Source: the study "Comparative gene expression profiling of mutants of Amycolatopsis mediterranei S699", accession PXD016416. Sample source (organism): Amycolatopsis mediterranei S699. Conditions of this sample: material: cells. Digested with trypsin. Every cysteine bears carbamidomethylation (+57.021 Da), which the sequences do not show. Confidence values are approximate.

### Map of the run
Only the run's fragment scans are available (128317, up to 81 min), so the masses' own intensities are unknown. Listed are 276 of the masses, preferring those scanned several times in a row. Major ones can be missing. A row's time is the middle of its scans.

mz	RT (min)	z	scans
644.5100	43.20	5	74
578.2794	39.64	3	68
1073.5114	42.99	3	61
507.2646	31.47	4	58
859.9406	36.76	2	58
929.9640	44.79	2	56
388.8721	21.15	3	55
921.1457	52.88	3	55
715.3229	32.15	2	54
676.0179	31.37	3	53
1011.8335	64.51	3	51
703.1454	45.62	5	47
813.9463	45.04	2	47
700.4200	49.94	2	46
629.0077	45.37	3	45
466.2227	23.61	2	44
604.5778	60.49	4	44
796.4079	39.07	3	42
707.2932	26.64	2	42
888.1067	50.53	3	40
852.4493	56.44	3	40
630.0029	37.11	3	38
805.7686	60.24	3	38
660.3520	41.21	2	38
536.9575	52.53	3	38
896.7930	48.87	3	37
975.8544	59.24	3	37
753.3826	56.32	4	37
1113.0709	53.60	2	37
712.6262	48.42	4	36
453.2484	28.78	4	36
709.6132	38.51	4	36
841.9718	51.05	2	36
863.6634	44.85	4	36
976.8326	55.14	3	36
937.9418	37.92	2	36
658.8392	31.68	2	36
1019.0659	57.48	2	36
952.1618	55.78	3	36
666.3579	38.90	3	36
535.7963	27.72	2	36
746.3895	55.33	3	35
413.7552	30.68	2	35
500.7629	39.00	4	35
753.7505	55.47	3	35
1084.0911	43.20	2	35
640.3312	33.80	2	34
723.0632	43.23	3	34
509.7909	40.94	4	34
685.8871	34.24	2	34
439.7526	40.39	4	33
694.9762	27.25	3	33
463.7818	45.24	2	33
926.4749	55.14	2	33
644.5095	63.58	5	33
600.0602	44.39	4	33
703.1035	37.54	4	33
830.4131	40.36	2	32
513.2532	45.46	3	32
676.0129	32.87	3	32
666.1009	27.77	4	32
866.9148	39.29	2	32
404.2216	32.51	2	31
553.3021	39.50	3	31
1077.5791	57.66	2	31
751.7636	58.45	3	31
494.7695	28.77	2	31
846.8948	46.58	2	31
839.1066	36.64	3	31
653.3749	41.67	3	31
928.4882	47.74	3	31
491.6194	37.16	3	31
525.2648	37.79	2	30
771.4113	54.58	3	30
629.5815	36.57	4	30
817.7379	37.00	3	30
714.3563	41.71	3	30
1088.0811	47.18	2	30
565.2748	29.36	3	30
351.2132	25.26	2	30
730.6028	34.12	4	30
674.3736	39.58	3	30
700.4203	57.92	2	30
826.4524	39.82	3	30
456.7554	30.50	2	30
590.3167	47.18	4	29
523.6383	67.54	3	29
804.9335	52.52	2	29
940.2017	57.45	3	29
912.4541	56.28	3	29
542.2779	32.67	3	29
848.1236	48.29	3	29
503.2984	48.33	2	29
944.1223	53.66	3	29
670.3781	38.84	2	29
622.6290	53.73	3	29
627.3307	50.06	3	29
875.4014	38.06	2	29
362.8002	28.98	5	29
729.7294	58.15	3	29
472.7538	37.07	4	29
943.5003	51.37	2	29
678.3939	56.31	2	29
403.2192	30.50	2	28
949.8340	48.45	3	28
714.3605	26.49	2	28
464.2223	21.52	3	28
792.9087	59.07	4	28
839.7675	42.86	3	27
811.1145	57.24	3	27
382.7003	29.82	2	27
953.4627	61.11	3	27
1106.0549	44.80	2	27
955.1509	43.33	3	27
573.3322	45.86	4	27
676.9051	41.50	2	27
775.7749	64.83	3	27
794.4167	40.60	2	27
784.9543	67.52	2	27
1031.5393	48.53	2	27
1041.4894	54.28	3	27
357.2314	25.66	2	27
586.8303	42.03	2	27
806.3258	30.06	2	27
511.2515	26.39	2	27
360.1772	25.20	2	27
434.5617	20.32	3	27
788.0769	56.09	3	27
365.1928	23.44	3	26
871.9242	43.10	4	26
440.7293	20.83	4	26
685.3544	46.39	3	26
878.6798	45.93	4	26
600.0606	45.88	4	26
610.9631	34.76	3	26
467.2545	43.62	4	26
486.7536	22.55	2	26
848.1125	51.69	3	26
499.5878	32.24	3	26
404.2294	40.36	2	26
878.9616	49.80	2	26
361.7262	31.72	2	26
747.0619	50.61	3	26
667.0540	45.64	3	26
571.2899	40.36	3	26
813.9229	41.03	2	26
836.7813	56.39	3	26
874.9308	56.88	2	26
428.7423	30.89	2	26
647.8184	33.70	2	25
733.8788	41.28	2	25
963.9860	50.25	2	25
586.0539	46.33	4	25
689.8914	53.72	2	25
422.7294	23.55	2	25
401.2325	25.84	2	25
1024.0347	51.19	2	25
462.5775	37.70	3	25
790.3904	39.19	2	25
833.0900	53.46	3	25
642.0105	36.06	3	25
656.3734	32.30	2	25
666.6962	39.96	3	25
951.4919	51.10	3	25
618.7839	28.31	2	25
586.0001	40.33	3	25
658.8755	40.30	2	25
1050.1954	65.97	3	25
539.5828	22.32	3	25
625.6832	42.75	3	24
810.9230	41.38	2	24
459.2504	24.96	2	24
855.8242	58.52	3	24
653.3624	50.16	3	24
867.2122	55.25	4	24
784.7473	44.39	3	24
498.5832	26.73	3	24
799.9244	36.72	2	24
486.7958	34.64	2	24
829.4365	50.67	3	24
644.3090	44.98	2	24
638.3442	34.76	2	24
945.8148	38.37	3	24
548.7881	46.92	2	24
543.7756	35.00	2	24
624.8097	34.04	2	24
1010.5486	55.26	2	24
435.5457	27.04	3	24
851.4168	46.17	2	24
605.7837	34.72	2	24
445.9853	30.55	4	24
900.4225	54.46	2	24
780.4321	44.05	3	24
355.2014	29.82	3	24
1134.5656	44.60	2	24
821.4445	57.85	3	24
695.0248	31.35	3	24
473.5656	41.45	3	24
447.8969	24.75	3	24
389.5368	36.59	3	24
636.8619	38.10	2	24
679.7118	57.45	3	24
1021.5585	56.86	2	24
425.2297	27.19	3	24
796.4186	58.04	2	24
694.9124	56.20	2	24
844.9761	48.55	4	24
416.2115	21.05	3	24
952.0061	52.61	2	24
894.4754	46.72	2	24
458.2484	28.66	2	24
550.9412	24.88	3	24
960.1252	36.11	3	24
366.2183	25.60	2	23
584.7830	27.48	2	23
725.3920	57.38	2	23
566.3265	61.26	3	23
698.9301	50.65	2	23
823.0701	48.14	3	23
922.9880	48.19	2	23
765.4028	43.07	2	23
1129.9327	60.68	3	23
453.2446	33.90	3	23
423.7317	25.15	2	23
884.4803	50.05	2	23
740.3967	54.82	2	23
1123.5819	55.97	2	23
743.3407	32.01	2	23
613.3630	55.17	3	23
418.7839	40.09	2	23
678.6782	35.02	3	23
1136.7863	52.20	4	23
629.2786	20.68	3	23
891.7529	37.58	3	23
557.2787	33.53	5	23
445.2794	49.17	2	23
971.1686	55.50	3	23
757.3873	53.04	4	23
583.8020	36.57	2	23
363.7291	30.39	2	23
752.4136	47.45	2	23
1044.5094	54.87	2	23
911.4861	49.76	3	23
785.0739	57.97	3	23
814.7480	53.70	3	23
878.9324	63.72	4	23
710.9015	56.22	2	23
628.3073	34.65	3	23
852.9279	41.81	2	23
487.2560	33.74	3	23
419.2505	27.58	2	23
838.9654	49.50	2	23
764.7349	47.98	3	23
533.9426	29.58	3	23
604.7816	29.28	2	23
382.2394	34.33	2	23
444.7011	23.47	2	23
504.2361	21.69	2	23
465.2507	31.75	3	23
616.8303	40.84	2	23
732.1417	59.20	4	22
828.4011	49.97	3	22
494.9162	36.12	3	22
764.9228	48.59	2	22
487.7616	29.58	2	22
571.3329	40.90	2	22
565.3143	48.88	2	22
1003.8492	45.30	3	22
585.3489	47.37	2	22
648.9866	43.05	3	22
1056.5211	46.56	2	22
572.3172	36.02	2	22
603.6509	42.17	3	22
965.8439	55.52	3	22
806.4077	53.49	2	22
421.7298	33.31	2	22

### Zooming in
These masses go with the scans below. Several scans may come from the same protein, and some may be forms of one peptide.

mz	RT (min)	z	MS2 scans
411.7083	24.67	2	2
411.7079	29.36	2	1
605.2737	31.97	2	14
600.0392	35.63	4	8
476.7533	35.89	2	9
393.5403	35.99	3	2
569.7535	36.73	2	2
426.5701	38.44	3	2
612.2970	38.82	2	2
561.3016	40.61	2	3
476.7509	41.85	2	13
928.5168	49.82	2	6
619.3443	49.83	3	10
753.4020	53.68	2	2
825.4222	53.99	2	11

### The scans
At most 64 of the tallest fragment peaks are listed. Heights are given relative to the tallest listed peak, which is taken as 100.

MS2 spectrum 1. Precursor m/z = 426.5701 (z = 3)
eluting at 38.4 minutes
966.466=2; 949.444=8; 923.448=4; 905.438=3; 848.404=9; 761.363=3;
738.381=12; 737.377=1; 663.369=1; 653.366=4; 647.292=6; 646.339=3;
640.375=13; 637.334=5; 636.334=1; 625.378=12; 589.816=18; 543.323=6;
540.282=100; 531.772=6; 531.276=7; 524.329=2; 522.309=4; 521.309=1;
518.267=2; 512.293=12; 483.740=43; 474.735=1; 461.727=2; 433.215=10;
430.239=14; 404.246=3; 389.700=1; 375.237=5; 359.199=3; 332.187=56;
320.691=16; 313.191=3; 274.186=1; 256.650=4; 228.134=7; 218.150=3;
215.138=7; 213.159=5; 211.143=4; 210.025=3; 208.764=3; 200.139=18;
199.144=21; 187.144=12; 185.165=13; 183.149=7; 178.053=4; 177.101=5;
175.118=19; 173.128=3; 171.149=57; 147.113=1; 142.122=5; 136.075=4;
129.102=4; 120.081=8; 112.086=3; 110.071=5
Assignment: VVITSDGQFRR (almost certain)
Protein: Acetyl-coenzyme A synthetase (acsA, A0A9R0P7A7)
Interpreted peaks:
| m/z | ion |
|---|---|
| 540.282 | y9(2+) |
| 171.149 | a2 |
| 332.187 | y5(2+) |
| 483.740 | y8(2+) |
| 199.144 | b2 |
| 175.118 | y1 |
| 589.816 | y10(2+) |
| 185.165 | int(VI-28) |
| 187.144 | int(IT-28) |
| 433.215 | y7(2+) |
| 848.404 | y7-17 |
| 949.444 | y8-17 |
| 120.081 | imm. F |
| 531.276 | y9-18(2+) |
| 215.138 | int(IT) |
| 531.772 | y9-17(2+) |
| 213.159 | int(VI) |
| 761.363 | y6-17 |
| 646.339 | y5-17 |
| 112.086 | imm. R-17 |
| 966.466 | y8 |
| 663.369 | y5 |
| 474.735 | y8-18(2+) |
| 389.700 | y6(2+) |

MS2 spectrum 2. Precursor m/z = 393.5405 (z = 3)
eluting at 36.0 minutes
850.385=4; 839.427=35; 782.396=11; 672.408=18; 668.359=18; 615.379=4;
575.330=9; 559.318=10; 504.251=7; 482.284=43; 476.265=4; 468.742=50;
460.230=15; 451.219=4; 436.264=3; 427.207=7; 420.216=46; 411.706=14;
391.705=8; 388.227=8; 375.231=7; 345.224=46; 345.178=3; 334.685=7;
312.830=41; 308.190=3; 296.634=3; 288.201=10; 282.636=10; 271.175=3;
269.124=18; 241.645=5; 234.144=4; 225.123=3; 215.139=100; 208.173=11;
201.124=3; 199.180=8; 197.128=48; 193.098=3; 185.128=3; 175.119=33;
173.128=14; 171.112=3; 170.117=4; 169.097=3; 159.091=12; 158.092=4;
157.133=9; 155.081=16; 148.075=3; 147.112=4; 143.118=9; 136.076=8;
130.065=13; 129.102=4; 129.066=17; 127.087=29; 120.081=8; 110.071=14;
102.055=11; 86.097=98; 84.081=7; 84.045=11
Assignment: EIPGNWHGLR (almost certain)
Protein: Trehalose-phosphatase/glycoside hydrolase (RAM_44495, A0A9R0UDW9)
Interpreted peaks:
| m/z | ion |
|---|---|
| 215.139 | a2 |
| 86.097 | imm. L/I |
| 468.742 | y8(2+) |
| 345.224 | y3 |
| 420.216 | y7(2+) |
| 482.284 | y4 |
| 312.830 | y8(3+) |
| 839.427 | y7 |
| 175.119 | y1 |
| 127.087 | int(PG-28) |
| 269.124 | int(PGN) |
| 668.359 | y5 |
| 155.081 | int(PG) |
| 460.230 | y8-17(2+) |
| 110.071 | imm. H |
| 411.706 | y7-17(2+) |
| 159.091 | imm. W |
| 84.045 | imm. E-18 |
| 782.396 | y6 |
| 102.055 | a1 |
| 288.201 | y2 |
| 143.118 | int(GL-28) |
| 391.705 | y6(2+) |
| 334.685 | y5(2+) |
| 241.645 | y4(2+) |
| 158.092 | y1-17 |
| 225.123 | b2-18 |
| 171.112 | int(GL) |
| 271.175 | y2-17 |

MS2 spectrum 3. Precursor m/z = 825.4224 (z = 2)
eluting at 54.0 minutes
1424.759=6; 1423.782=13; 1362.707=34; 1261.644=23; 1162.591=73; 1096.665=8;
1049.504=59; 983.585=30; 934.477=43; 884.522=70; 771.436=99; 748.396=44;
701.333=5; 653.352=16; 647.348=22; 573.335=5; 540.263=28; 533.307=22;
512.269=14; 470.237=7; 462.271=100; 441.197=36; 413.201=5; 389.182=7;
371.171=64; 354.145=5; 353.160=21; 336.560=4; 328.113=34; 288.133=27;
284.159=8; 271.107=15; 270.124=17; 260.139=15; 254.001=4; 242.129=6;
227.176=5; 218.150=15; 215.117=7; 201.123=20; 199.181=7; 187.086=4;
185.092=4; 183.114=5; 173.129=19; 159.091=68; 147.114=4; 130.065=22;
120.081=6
Assignment: WTTVLDWTNAPFAK (almost certain)
Protein: Acetyl-coenzyme A synthetase (acsA, A0A9R0P7A7)
Interpreted peaks:
| m/z | ion |
|---|---|
| 462.271 | y4 |
| 1162.591 | y10 |
| 159.091 | imm. W |
| 371.171 | b3-18 |
| 1049.504 | y9 |
| 748.396 | y7 |
| 934.477 | y8 |
| 1362.707 | y12 |
| 288.133 | b2 |
| 1261.644 | y11 |
| 533.307 | y5 |
| 647.348 | y6 |
| 201.123 | y2-17 |
| 270.124 | b2-18 |
| 260.139 | a2 |
| 218.150 | y2 |
| 470.237 | b4-18 |
| 389.182 | b3 |
| 120.081 | imm. F |
| 147.114 | y1 |

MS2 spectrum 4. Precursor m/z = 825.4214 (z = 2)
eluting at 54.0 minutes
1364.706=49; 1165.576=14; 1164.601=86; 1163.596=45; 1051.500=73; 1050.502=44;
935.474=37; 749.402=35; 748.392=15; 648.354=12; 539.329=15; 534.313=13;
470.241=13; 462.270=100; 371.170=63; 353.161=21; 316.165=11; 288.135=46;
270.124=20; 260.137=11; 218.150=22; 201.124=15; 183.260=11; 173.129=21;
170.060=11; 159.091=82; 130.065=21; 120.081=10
The same precursor as scan 3 and at about the same time. The peaks in common include that scan's b2, y2, y4 and y7.
Assignment: WTTVLDWTNAPFAK (highly likely)
Protein: Acetyl-coenzyme A synthetase (acsA, A0A9R0P7A7)
Interpreted peaks:
| m/z | ion |
|---|---|
| 462.270 | y4 |
| 159.091 | imm. W |
| 371.170 | b3-18 |
| 288.135 | b2 |
| 218.150 | y2 |
| 270.124 | b2-18 |
| 748.392 | y7 |
| 201.124 | y2-17 |
| 470.241 | b4-18 |
| 316.165 | int(APF) |
| 260.137 | a2 |
| 120.081 | imm. F |

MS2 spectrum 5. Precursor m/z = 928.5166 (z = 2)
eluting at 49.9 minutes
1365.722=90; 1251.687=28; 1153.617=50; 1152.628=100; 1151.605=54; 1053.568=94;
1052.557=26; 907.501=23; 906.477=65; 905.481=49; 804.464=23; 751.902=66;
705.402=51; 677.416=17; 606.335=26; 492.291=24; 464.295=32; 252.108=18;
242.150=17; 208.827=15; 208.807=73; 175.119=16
Assignment: IGALHNVVFGGFSPTALR (highly likely)
Protein: Acetyl-coenzyme A synthetase (acsA, A0A9R0P7A7)
Interpreted peaks:
| m/z | ion |
|---|---|
| 1151.605 | y11 |
| 705.402 | b7 |
| 905.481 | y9 |
| 464.295 | a5 |
| 606.335 | b6 |
| 1052.557 | y10 |
| 492.291 | b5 |
| 804.464 | b8 |
| 242.150 | b3 |
| 175.119 | y1 |

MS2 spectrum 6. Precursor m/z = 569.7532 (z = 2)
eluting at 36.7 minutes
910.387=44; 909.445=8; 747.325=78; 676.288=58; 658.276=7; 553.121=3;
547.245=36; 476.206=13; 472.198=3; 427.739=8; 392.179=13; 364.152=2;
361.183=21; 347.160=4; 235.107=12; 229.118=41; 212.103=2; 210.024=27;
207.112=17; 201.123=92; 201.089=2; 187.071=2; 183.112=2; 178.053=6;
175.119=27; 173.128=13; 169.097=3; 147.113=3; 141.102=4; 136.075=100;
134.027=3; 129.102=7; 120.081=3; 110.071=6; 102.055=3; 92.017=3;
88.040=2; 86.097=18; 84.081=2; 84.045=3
Assignment: DLYAEADADR (almost certain)
Protein: Acetyl-coenzyme A synthetase (acsA, A0A9R0P7A7)
Interpreted peaks:
| m/z | ion |
|---|---|
| 136.075 | imm. Y |
| 201.123 | a2 |
| 747.325 | y7 |
| 676.288 | y6 |
| 910.387 | y8 |
| 229.118 | b2 |
| 547.245 | y5 |
| 175.119 | y1 |
| 361.183 | y3 |
| 86.097 | imm. L/I |
| 207.112 | int(YA-28) |
| 476.206 | y4 |
| 392.179 | b3 |
| 235.107 | int(YA) |
| 658.276 | y6-18 |
| 102.055 | imm. E |
| 84.045 | imm. E-18 |
| 364.152 | int(YAE) |
| 187.071 | int(AD) |
| 88.040 | a1 |

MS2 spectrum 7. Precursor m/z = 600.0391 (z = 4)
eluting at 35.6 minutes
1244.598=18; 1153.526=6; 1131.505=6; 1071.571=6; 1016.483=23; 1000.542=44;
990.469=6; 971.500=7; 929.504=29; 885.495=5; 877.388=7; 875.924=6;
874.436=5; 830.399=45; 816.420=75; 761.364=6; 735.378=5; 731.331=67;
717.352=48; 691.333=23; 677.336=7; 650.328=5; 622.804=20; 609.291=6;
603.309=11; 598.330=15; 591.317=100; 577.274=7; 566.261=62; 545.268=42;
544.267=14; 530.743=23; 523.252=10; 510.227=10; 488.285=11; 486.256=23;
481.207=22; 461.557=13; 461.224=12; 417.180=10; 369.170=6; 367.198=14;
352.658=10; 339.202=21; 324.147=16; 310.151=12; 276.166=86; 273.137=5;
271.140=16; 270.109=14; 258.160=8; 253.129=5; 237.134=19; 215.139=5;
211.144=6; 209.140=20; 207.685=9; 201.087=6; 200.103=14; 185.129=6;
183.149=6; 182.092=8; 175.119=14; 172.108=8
Assignment: HVESGHGEQVAIHWVGEPGDTR (almost certain)
Protein: Acetyl-coenzyme A synthetase (acsA, A0A9R0P7A7)
Interpreted peaks:
| m/z | ion |
|---|---|
| 276.166 | y2 |
| 731.331 | y7 |
| 566.261 | b11(2+) |
| 830.399 | y8 |
| 545.268 | y5 |
| 691.333 | b13(2+) |
| 1016.483 | y9 |
| 530.743 | b10(2+) |
| 481.207 | b9(2+) |
| 209.140 | a2 |
| 622.804 | b12(2+) |
| 237.134 | b2 |
| 1244.598 | b12 |
| 324.147 | b6(2+) |
| 175.119 | y1 |
| 270.109 | int(PGD) |
| 461.557 | b13(3+)+i |
| 461.224 | b13(3+) |
| 352.658 | b7(2+) |
| 417.180 | b8(2+) |
| 523.252 | b14(3+) |
| 510.227 | b5 |
| 577.274 | y10(2+) |
| 875.924 | y16(2+) |
| 1153.526 | y10 |
| 185.129 | int(AI) |
| 1131.505 | b11 |
| 273.137 | y5(2+) |
Further peaks fit a co-eluting peptide: QAAIVNDLAER (2+), giving b2 200.103, b3 271.140, y4 488.285, y5 603.309, y6 717.352, y7 816.420, y8 929.504, y9 1000.542, y10 1071.571

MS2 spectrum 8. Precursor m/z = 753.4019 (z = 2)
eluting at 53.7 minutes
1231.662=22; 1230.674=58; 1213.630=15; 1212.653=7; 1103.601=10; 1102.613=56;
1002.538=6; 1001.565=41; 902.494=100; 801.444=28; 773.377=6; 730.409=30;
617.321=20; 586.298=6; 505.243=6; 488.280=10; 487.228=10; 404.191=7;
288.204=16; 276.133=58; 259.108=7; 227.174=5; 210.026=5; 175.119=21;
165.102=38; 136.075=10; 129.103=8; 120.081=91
Assignment: FQQTVTAIEAELR (almost certain)
Protein: Trehalose-phosphatase/glycoside hydrolase (RAM_44495, A0A9R0UDW9)
Interpreted peaks:
| m/z | ion |
|---|---|
| 902.494 | y8 |
| 120.081 | imm. F |
| 276.133 | b2 |
| 1230.674 | y11 |
| 1102.613 | y10 |
| 1001.565 | y9 |
| 730.409 | y6 |
| 801.444 | y7 |
| 175.119 | y1 |
| 617.321 | y5 |
| 288.204 | y2 |
| 1213.630 | y11-17 |
| 488.280 | y4 |
| 487.228 | b4-18 |
| 1212.653 | y11-18 |
| 404.191 | b3 |
| 259.108 | b2-17 |
| 586.298 | b5-18 |
| 505.243 | b4 |

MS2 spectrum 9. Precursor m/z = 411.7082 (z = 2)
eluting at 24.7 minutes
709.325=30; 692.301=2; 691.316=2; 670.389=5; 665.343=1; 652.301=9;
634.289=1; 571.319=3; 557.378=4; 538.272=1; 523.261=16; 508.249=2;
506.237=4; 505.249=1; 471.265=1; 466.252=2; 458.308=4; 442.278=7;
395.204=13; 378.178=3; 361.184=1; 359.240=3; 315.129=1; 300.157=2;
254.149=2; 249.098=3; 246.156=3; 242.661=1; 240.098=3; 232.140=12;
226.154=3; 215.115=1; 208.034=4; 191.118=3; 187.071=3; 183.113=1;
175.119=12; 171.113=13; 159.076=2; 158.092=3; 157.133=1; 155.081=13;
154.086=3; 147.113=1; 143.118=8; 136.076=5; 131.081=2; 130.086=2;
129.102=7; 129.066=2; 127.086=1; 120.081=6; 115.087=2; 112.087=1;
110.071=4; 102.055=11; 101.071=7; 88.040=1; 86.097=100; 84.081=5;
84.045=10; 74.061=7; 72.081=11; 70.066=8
Assignment: LGEQYGR (almost certain)
Protein: Trehalose-phosphatase/glycoside hydrolase (RAM_44495, A0A9R0UDW9)
Interpreted peaks:
| m/z | ion |
|---|---|
| 86.097 | imm. L/I |
| 709.325 | y6 |
| 523.261 | y4 |
| 395.204 | y3 |
| 171.113 | b2 |
| 175.119 | y1 |
| 232.140 | y2 |
| 102.055 | imm. E |
| 84.045 | imm. E-18 |
| 652.301 | y5 |
| 143.118 | a2 |
| 101.071 | imm. Q |
| 136.076 | imm. Y |
| 506.237 | y4-17 |
| 187.071 | int(GE) |
| 158.092 | y1-17 |
| 378.178 | y3-17 |
| 692.301 | y6-17 |
| 159.076 | int(GE-28) |
| 691.316 | y6-18 |
| 300.157 | b3 |
| 634.289 | y5-18 |
| 505.249 | y4-18 |
| 315.129 | int(GEQ) |
| 215.115 | y2-17 |
| 112.087 | imm. R-17 |

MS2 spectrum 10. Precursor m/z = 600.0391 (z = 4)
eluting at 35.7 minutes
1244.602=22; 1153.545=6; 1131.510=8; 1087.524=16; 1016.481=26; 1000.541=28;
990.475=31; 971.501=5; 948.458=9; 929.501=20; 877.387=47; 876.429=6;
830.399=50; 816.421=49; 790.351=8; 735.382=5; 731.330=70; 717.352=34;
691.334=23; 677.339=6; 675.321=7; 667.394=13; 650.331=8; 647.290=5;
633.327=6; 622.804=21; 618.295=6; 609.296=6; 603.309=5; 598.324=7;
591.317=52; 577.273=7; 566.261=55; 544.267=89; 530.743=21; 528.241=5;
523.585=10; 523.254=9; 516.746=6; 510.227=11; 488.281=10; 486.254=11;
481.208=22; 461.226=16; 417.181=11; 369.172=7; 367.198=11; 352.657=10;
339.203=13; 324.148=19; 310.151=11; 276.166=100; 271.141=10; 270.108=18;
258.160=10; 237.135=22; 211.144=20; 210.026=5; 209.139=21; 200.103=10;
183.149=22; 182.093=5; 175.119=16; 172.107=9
Same precursor as scan 7 and at about the same time. The peaks in common include that scan's b14(3+), y1, y2, y7, y8, y9, y10 and y10(2+).
Assignment: HVESGHGEQVAIHWVGEPGDTR (almost certain)
Protein: Acetyl-coenzyme A synthetase (acsA, A0A9R0P7A7)
Interpreted peaks:
| m/z | ion |
|---|---|
| 276.166 | y2 |
| 731.330 | y7 |
| 566.261 | b11(2+) |
| 830.399 | y8 |
| 1016.481 | y9 |
| 691.334 | b13(2+) |
| 237.135 | b2 |
| 1244.602 | b12 |
| 481.208 | b9(2+) |
| 622.804 | b12(2+) |
| 530.743 | b10(2+) |
| 209.139 | a2 |
| 324.148 | b6(2+) |
| 270.108 | int(PGD) |
| 175.119 | y1 |
| 461.226 | b13(3+) |
| 510.227 | b5 |
| 417.181 | b8(2+) |
| 523.585 | b14(3+)+i |
| 352.657 | b7(2+) |
| 258.160 | y2-18 |
| 523.254 | b14(3+) |
| 1131.510 | b11 |
| 577.273 | y10(2+) |
| 1153.545 | y10 |
| 618.295 | b17(3+) |
| 647.290 | b6 |
| 528.241 | y5-17 |
Further peaks fit a co-eluting peptide: QAAIVNDLAER (2+), giving b2 200.103, b3 271.141, y4 488.281, y5 603.309, y6 717.352, y7 816.421, y8 929.501, y9 1000.541

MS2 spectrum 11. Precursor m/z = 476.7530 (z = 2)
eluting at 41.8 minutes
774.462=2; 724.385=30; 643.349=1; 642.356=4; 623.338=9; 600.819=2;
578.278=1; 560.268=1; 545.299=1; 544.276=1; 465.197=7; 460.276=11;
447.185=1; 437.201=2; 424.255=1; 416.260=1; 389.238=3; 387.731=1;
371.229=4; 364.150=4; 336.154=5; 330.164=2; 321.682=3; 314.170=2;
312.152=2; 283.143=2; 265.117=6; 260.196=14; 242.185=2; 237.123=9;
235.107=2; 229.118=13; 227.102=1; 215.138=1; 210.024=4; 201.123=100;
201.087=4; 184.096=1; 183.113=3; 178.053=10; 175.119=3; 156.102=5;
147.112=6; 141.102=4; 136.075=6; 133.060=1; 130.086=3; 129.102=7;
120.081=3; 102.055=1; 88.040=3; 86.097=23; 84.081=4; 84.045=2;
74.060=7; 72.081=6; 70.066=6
Assignment: DITYAELK (almost certain)
Protein: Acetyl-coenzyme A synthetase (acsA, A0A9R0P7A7)
Interpreted peaks:
| m/z | ion |
|---|---|
| 201.123 | a2 |
| 724.385 | y6 |
| 86.097 | imm. L/I |
| 260.196 | y2 |
| 229.118 | b2 |
| 460.276 | y4 |
| 623.338 | y5 |
| 237.123 | int(TY-28) |
| 74.060 | imm. T |
| 465.197 | int(TYAE) |
| 129.102 | y1-18 |
| 265.117 | int(TY) |
| 147.112 | y1 |
| 136.075 | imm. Y |
| 336.154 | int(TYA) |
| 371.229 | y3-18 |
| 84.081 | imm. K-17 |
| 364.150 | int(YAE) |
| 201.087 | int(AE) |
| 88.040 | a1 |
| 389.238 | y3 |
| 130.086 | y1-17 |
| 314.170 | int(AEL) |
| 235.107 | int(YA) |
| 330.164 | b3 |
| 84.045 | imm. E-18 |
| 312.152 | b3-18 |
| 242.185 | y2-18 |
| 215.138 | int(IT) |
| 102.055 | imm. E |

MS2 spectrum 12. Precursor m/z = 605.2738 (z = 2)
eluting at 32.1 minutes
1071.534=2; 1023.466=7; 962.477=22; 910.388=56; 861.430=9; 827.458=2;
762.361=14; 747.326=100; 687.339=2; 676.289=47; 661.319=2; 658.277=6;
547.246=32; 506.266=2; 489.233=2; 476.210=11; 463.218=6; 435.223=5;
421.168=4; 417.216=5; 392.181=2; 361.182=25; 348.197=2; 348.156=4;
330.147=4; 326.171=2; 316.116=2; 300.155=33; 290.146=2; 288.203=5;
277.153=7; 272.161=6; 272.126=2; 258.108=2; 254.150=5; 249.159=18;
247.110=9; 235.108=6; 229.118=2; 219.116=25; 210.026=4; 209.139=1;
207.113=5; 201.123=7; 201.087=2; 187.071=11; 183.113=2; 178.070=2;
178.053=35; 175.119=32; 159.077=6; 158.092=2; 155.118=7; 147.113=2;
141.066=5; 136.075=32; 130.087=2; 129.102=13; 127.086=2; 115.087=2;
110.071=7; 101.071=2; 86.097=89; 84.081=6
Relative to scan 6, this peptide measures about 71.04 Da heavier. The peaks in common include that scan's y1, y3, y4, y5, y6, y7 and y8. Moved by the same mass: scan 6's b2 to 300.155 (b3 here), b3 to 463.218 (b4 here).
Assignment: ADLYAEADADR (almost certain)
Protein: Acetyl-coenzyme A synthetase (acsA, A0A9R0P7A7)
Interpreted peaks:
| m/z | ion |
|---|---|
| 747.326 | y7 |
| 86.097 | imm. L/I |
| 910.388 | y8 |
| 676.289 | y6 |
| 300.155 | b3 |
| 136.075 | imm. Y |
| 547.246 | y5 |
| 175.119 | y1 |
| 361.182 | y3 |
| 249.159 | int(LY-28) |
| 187.071 | b2 |
| 476.210 | y4 |
| 277.153 | int(LY) |
| 1023.466 | y9 |
| 201.123 | int(DL-28) |
| 658.277 | y6-18 |
| 463.218 | b4 |
| 272.161 | a3 |
| 159.077 | a2 |
| 235.108 | int(YA) |
| 207.113 | int(YA-28) |
| 435.223 | a4 |
| 290.146 | y2 |
| 201.087 | int(AE) |
| 392.181 | int(DLY) |
| 229.118 | int(DL) |
| 258.108 | int(ADA) |
| 158.092 | y1-17 |
| 316.116 | int(EAD) |
| 272.126 | int(AEA) |

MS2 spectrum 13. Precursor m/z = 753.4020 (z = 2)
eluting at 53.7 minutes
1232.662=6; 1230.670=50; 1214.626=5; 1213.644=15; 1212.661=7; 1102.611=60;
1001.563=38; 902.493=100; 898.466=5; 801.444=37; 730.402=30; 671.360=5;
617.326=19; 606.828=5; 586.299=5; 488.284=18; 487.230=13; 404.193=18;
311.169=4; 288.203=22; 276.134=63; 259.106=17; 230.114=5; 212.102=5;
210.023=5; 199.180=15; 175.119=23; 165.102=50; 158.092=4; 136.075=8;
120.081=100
The same precursor as scan 8 and at about the same time. The peaks in common include that scan's y2, y4, y5, y7, y8, y9, y10 and y11.
Assignment: FQQTVTAIEAELR (almost certain)
Protein: Trehalose-phosphatase/glycoside hydrolase (RAM_44495, A0A9R0UDW9)
Interpreted peaks:
| m/z | ion |
|---|---|
| 902.493 | y8 |
| 120.081 | imm. F |
| 276.134 | b2 |
| 1102.611 | y10 |
| 1230.670 | y11 |
| 1001.563 | y9 |
| 801.444 | y7 |
| 175.119 | y1 |
| 288.203 | y2 |
| 617.326 | y5 |
| 488.284 | y4 |
| 404.193 | b3 |
| 259.106 | b2-17 |
| 1213.644 | y11-17 |
| 487.230 | b4-18 |
| 1212.661 | y11-18 |
| 606.828 | y11-18(2+) |
| 230.114 | int(QT) |
| 671.360 | y12-17(2+) |
| 212.102 | int(QT-18) |
| 586.299 | b5-18 |
| 158.092 | y1-17 |

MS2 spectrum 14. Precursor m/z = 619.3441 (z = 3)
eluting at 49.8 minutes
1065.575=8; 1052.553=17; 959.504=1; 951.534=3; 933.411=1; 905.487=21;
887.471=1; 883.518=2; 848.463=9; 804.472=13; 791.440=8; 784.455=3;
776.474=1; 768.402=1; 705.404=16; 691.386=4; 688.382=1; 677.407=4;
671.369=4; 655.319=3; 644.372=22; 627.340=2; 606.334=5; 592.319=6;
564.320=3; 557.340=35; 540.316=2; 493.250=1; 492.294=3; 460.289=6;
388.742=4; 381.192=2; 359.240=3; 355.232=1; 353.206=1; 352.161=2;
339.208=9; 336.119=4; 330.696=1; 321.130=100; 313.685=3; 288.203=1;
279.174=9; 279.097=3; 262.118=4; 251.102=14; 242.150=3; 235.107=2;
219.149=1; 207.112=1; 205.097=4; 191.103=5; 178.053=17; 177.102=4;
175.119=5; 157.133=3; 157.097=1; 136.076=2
Same neutral mass as scan 5, at another charge and at about the same time. Shared peaks include scan 5's b3, b5, b6, b7, b8, y1, y9 and y10.
Assignment: IGALHNVVFGGFSPTALR (almost certain)
Protein: Acetyl-coenzyme A synthetase (acsA, A0A9R0P7A7)
Interpreted peaks:
| m/z | ion |
|---|---|
| 557.340 | y5 |
| 644.372 | y6 |
| 905.487 | y9 |
| 1052.553 | y10 |
| 705.404 | b7 |
| 804.472 | b8 |
| 848.463 | y8 |
| 279.174 | y5(2+) |
| 1065.575 | b11 |
| 791.440 | y7 |
| 460.289 | y4 |
| 175.119 | y1 |
| 606.334 | b6 |
| 205.097 | int(FG) |
| 262.118 | int(FGG) |
| 177.102 | int(FG-28) |
| 677.407 | a7 |
| 313.685 | y6-18(2+) |
| 492.294 | b5 |
| 951.534 | b9 |
| 359.240 | y3 |
| 242.150 | b3 |
| 540.316 | y5-17 |
| 627.340 | y6-17 |
| 235.107 | int(FS) |
| 776.474 | a8 |
| 355.232 | b4 |
| 688.382 | b7-17 |
| 207.112 | int(FS-28) |
| 288.203 | y2 |
| 887.471 | y9-18 |
| 353.206 | b7(2+) |

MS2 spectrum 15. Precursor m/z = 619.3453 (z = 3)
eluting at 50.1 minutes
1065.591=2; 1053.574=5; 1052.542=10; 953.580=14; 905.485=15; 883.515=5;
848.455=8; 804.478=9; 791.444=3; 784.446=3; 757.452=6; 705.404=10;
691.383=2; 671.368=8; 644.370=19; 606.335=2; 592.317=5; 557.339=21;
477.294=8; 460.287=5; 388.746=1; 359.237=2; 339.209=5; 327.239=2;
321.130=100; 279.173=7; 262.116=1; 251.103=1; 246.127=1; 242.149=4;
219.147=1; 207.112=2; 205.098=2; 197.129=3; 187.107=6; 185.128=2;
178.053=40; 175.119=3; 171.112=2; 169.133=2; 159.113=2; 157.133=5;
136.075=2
The same precursor as scan 14 and at about the same time. Shared peaks include that scan's y4, y5, y5(2+), y6, y7, y8, y9 and y10.
Assignment: IGALHNVVFGGFSPTALR (almost certain)
Protein: Acetyl-coenzyme A synthetase (acsA, A0A9R0P7A7)
Interpreted peaks:
| m/z | ion |
|---|---|
| 557.339 | y5 |
| 644.370 | y6 |
| 905.485 | y9 |
| 1052.542 | y10 |
| 705.404 | b7 |
| 804.478 | b8 |
| 848.455 | y8 |
| 279.173 | y5(2+) |
| 460.287 | y4 |
| 242.149 | b3 |
| 175.119 | y1 |
| 791.444 | y7 |
| 1065.591 | b11 |
| 171.112 | b2 |
| 359.237 | y3 |
| 606.335 | b6 |
| 262.116 | int(FGG) |

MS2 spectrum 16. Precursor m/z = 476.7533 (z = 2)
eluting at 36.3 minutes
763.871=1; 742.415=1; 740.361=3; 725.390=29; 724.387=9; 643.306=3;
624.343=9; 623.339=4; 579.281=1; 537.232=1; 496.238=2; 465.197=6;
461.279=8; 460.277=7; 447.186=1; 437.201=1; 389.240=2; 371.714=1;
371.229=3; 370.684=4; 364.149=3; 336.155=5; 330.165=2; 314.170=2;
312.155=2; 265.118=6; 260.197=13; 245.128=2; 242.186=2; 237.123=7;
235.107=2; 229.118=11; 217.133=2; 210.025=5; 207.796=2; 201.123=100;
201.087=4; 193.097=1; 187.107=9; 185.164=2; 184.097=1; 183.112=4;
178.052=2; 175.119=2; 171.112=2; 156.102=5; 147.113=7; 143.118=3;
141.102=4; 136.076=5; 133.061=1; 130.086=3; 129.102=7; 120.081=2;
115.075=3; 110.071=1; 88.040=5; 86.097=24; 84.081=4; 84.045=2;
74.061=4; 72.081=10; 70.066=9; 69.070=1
The same precursor as scan 11, but 6 min earlier. Shared peaks include that scan's b2, b3, y1, y2, y3, y4, y5 and y6.
Assignment: DITYAELK (almost certain)
Protein: Acetyl-coenzyme A synthetase (acsA, A0A9R0P7A7)
Interpreted peaks:
| m/z | ion |
|---|---|
| 201.123 | a2 |
| 86.097 | imm. L/I |
| 260.197 | y2 |
| 229.118 | b2 |
| 724.387 | y6 |
| 460.277 | y4 |
| 147.113 | y1 |
| 129.102 | y1-18 |
| 237.123 | int(TY-28) |
| 465.197 | int(TYAE) |
| 265.118 | int(TY) |
| 136.076 | imm. Y |
| 88.040 | a1 |
| 336.155 | int(TYA) |
| 623.339 | y5 |
| 74.061 | imm. T |
| 84.081 | imm. K-17 |
| 201.087 | int(AE) |
| 364.149 | int(YAE) |
| 371.229 | y3-18 |
| 130.086 | y1-17 |
| 235.107 | int(YA) |
| 389.240 | y3 |
| 312.155 | b3-18 |
| 84.045 | imm. E-18 |
| 242.186 | y2-18 |
| 330.165 | b3 |
| 314.170 | int(AEL) |

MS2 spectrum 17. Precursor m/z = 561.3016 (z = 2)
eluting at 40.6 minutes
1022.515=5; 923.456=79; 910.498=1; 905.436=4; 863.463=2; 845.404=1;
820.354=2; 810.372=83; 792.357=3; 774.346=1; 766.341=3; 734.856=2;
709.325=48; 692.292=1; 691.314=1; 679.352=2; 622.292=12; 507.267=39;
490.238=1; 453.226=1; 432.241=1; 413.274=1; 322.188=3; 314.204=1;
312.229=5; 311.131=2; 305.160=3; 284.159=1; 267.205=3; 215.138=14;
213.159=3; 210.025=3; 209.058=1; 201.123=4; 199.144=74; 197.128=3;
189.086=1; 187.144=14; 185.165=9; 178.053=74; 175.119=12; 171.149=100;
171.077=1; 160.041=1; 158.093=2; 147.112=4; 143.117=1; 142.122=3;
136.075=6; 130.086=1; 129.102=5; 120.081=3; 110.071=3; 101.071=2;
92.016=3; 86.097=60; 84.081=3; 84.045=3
Against scan 1, the neutral mass is about 156.10 Da lighter. Shared peaks include that scan's b2 and y1. Shifted by that mass: scan 1's y5 to 507.267 (y4 here), y8 to 810.372 (y7 here).
Assignment: VVITSDGQFR (almost certain)
Protein: Acetyl-coenzyme A synthetase (acsA, A0A9R0P7A7)
Interpreted peaks:
| m/z | ion |
|---|---|
| 171.149 | a2 |
| 810.372 | y7 |
| 923.456 | y8 |
| 199.144 | b2 |
| 86.097 | imm. L/I |
| 709.325 | y6 |
| 507.267 | y4 |
| 187.144 | int(IT-28) |
| 215.138 | int(IT) |
| 175.119 | y1 |
| 622.292 | y5 |
| 185.165 | int(VI-28) |
| 312.229 | b3 |
| 1022.515 | y9 |
| 120.081 | imm. F |
| 84.045 | imm. Q-17 |
| 792.357 | y7-18 |
| 197.128 | int(IT-18) |
| 305.160 | y2-17 |
| 322.188 | y2 |
| 213.159 | int(VI) |
| 101.071 | imm. Q |
| 158.093 | y1-17 |
| 413.274 | b4 |
| 692.292 | y6-17 |
| 314.204 | int(VIT) |
| 453.226 | y8-18(2+) |
| 171.077 | int(TS-18) |
| 189.086 | int(TS) |
| 691.314 | y6-18 |
| 490.238 | y4-17 |

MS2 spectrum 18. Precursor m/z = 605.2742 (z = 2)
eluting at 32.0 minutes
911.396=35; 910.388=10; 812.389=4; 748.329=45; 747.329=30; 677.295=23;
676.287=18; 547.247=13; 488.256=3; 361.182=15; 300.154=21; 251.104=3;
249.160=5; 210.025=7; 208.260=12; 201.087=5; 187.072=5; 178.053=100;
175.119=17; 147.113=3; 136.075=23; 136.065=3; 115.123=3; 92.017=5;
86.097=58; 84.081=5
The same precursor as scan 12 and at about the same time. Recurring here: scan 12's b2, b3, y1, y3, y5, y6, y7 and y8.
Assignment: ADLYAEADADR (almost certain)
Protein: Acetyl-coenzyme A synthetase (acsA, A0A9R0P7A7)
Interpreted peaks:
| m/z | ion |
|---|---|
| 86.097 | imm. L/I |
| 747.329 | y7 |
| 136.075 | imm. Y |
| 300.154 | b3 |
| 676.287 | y6 |
| 175.119 | y1 |
| 361.182 | y3 |
| 547.247 | y5 |
| 910.388 | y8 |
| 187.072 | b2 |
| 201.087 | int(AE) |

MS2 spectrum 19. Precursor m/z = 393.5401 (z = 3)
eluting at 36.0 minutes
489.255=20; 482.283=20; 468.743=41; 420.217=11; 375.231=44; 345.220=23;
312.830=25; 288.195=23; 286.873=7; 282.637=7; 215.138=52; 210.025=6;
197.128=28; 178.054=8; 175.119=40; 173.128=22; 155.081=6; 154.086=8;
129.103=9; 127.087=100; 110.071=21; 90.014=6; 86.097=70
The same precursor as scan 2 and at about the same time. The peaks in common include that scan's y1, y3, y4, y7(2+), y8(2+) and y8(3+).
Assignment: EIPGNWHGLR (almost certain)
Protein: Trehalose-phosphatase/glycoside hydrolase (RAM_44495, A0A9R0UDW9)
Interpreted peaks:
| m/z | ion |
|---|---|
| 127.087 | int(PG-28) |
| 86.097 | imm. L/I |
| 215.138 | a2 |
| 468.743 | y8(2+) |
| 175.119 | y1 |
| 312.830 | y8(3+) |
| 345.220 | y3 |
| 110.071 | imm. H |
| 482.283 | y4 |
| 420.217 | y7(2+) |
| 155.081 | int(PG) |

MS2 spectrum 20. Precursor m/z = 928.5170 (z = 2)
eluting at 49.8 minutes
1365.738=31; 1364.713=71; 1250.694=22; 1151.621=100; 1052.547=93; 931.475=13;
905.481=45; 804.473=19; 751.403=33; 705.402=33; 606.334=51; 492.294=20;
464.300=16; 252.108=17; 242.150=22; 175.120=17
The same precursor as scan 5 and at about the same time. The peaks in common include that scan's b5, b6, b7, b8, y1, y9, y10 and y11.
Assignment: IGALHNVVFGGFSPTALR (highly likely)
Protein: Acetyl-coenzyme A synthetase (acsA, A0A9R0P7A7)
Interpreted peaks:
| m/z | ion |
|---|---|
| 1151.621 | y11 |
| 1052.547 | y10 |
| 1364.713 | y13 |
| 606.334 | b6 |
| 905.481 | y9 |
| 751.403 | y14(2+) |
| 705.402 | b7 |
| 242.150 | b3 |
| 1250.694 | y12 |
| 492.294 | b5 |
| 804.473 | b8 |
| 252.108 | int(HN) |
| 175.120 | y1 |
| 464.300 | a5 |

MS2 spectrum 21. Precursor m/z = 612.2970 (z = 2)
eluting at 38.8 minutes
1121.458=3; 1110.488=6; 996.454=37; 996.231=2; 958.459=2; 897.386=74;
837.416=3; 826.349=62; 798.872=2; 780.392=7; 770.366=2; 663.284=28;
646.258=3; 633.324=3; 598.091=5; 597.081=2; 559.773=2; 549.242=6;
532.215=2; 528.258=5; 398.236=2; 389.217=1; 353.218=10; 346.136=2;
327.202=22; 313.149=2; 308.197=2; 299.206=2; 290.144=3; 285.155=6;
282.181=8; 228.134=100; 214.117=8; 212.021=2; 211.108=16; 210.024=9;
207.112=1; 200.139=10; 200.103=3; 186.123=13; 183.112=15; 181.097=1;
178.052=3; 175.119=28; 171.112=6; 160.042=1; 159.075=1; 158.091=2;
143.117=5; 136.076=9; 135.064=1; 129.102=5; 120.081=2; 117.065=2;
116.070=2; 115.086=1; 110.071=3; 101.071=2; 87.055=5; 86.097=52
Assignment: LNVAYNCVDR (almost certain)
Protein: Acetyl-coenzyme A synthetase (acsA, A0A9R0P7A7)
Interpreted peaks:
| m/z | ion |
|---|---|
| 228.134 | b2 |
| 897.386 | y7 |
| 826.349 | y6 |
| 86.097 | imm. L/I |
| 996.454 | y8 |
| 663.284 | y5 |
| 175.119 | y1 |
| 327.202 | b3 |
| 211.108 | b2-17 |
| 186.123 | int(NV-28) |
| 200.139 | a2 |
| 136.076 | imm. Y |
| 214.117 | int(NV) |
| 549.242 | y4 |
| 285.155 | int(NVA) |
| 1110.488 | y9 |
| 171.112 | int(VA) |
| 87.055 | imm. N |
| 143.117 | int(VA-28) |
| 646.258 | y5-17 |
| 290.144 | y2 |
| 398.236 | b4 |
| 532.215 | y4-17 |
| 299.206 | a3 |
| 158.091 | y1-17 |
| 389.217 | y3 |

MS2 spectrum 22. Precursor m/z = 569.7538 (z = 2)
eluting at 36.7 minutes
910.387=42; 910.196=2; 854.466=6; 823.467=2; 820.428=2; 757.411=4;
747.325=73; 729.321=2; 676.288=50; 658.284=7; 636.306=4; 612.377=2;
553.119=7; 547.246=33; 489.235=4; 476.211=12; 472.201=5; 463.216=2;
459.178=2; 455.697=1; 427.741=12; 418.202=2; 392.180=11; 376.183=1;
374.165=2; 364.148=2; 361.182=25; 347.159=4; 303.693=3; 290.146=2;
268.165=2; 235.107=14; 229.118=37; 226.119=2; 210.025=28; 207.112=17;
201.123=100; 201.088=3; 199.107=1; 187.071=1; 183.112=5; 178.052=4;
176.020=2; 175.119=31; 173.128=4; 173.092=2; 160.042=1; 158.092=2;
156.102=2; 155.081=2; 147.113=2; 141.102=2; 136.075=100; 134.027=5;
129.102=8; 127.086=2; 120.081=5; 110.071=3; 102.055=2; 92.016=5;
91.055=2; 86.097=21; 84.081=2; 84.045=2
The same precursor as scan 6 and at about the same time. Recurring here: that scan's b3, y1, y3, y4, y5, y6, y7 and y8.
Assignment: DLYAEADADR (almost certain)
Protein: Acetyl-coenzyme A synthetase (acsA, A0A9R0P7A7)
Interpreted peaks:
| m/z | ion |
|---|---|
| 136.075 | imm. Y |
| 201.123 | a2 |
| 747.325 | y7 |
| 676.288 | y6 |
| 910.387 | y8 |
| 229.118 | b2 |
| 547.246 | y5 |
| 175.119 | y1 |
| 361.182 | y3 |
| 86.097 | imm. L/I |
| 207.112 | int(YA-28) |
| 235.107 | int(YA) |
| 476.211 | y4 |
| 392.180 | b3 |
| 658.284 | y6-18 |
| 201.088 | int(AE) |
| 364.148 | int(YAE) |
| 290.146 | y2 |
| 173.092 | int(AE-28) |
| 463.216 | b4 |
| 158.092 | y1-17 |
| 102.055 | imm. E |
| 374.165 | y7(2+) |
| 84.045 | imm. E-18 |
| 729.321 | y7-18 |
| 459.178 | y4-17 |
| 455.697 | y8(2+) |
| 187.071 | int(AD) |

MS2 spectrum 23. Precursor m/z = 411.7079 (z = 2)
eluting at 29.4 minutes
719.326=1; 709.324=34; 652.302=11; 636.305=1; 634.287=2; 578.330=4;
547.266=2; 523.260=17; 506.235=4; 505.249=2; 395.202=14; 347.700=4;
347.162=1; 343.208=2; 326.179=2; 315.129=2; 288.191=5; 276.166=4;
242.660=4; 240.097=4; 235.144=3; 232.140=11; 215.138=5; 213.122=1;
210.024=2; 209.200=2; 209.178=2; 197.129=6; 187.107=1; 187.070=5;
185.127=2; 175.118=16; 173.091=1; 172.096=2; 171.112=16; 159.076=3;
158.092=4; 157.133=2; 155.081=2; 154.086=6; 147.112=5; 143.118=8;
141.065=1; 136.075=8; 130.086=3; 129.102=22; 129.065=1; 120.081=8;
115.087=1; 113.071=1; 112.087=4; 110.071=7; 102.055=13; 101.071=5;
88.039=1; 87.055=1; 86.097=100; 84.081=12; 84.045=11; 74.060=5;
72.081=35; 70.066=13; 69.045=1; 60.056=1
Same precursor as scan 9, but 5 min later. Recurring here: that scan's b2, y1, y2, y3, y4, y5 and y6.
Assignment: LGEQYGR (almost certain)
Protein: Trehalose-phosphatase/glycoside hydrolase (RAM_44495, A0A9R0UDW9)
Interpreted peaks:
| m/z | ion |
|---|---|
| 86.097 | imm. L/I |
| 709.324 | y6 |
| 523.260 | y4 |
| 175.118 | y1 |
| 171.112 | b2 |
| 395.202 | y3 |
| 102.055 | imm. E |
| 652.302 | y5 |
| 84.045 | imm. E-18 |
| 232.140 | y2 |
| 136.075 | imm. Y |
| 143.118 | a2 |
| 187.070 | int(GE) |
| 101.071 | imm. Q |
| 158.092 | y1-17 |
| 506.235 | y4-17 |
| 112.087 | imm. R-17 |
| 159.076 | int(GE-28) |
| 634.287 | y5-18 |
| 505.249 | y4-18 |
| 315.129 | int(GEQ) |

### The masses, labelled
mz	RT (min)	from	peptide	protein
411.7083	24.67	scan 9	LGEQYGR	Trehalose-phosphatase/glycoside hydrolase (A0A9R0UDW9)
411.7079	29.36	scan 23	LGEQYGR	Trehalose-phosphatase/glycoside hydrolase (A0A9R0UDW9)
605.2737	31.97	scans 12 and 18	ADLYAEADADR	acsA
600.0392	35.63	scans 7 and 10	HVESGHGEQVAIHWVGEPGDTR	acsA
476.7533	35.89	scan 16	DITYAELK	acsA
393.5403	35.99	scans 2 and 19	EIPGNWHGLR	Trehalose-phosphatase/glycoside hydrolase (A0A9R0UDW9)
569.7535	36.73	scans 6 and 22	DLYAEADADR	acsA
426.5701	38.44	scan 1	VVITSDGQFRR	acsA
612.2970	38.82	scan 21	LNVAYNCVDR	acsA
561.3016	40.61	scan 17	VVITSDGQFR	acsA
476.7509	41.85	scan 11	DITYAELK	acsA
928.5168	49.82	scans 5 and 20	IGALHNVVFGGFSPTALR	acsA
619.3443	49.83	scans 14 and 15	IGALHNVVFGGFSPTALR	acsA
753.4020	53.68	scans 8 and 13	FQQTVTAIEAELR	Trehalose-phosphatase/glycoside hydrolase (A0A9R0UDW9)
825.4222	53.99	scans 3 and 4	WTTVLDWTNAPFAK	acsA

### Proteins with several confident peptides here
- Scans 1, 3, 4, 5, 6, 7, 10, 11, 12, 14, 15, 16, 17, 18, 20, 21 and 22: 9 peptides of Acetyl-coenzyme A synthetase (acsA, A0A9R0P7A7). These scans cover residues 32-42, 59-72, 79-118, 159-176 and 186-196 of its 660 residues.
- Scans 2, 8, 9, 13, 19 and 23: 3 peptides of Trehalose-phosphatase/glycoside hydrolase (RAM_44495, A0A9R0UDW9). These scans cover residues 676-692 and 740-752 of its 844 residues.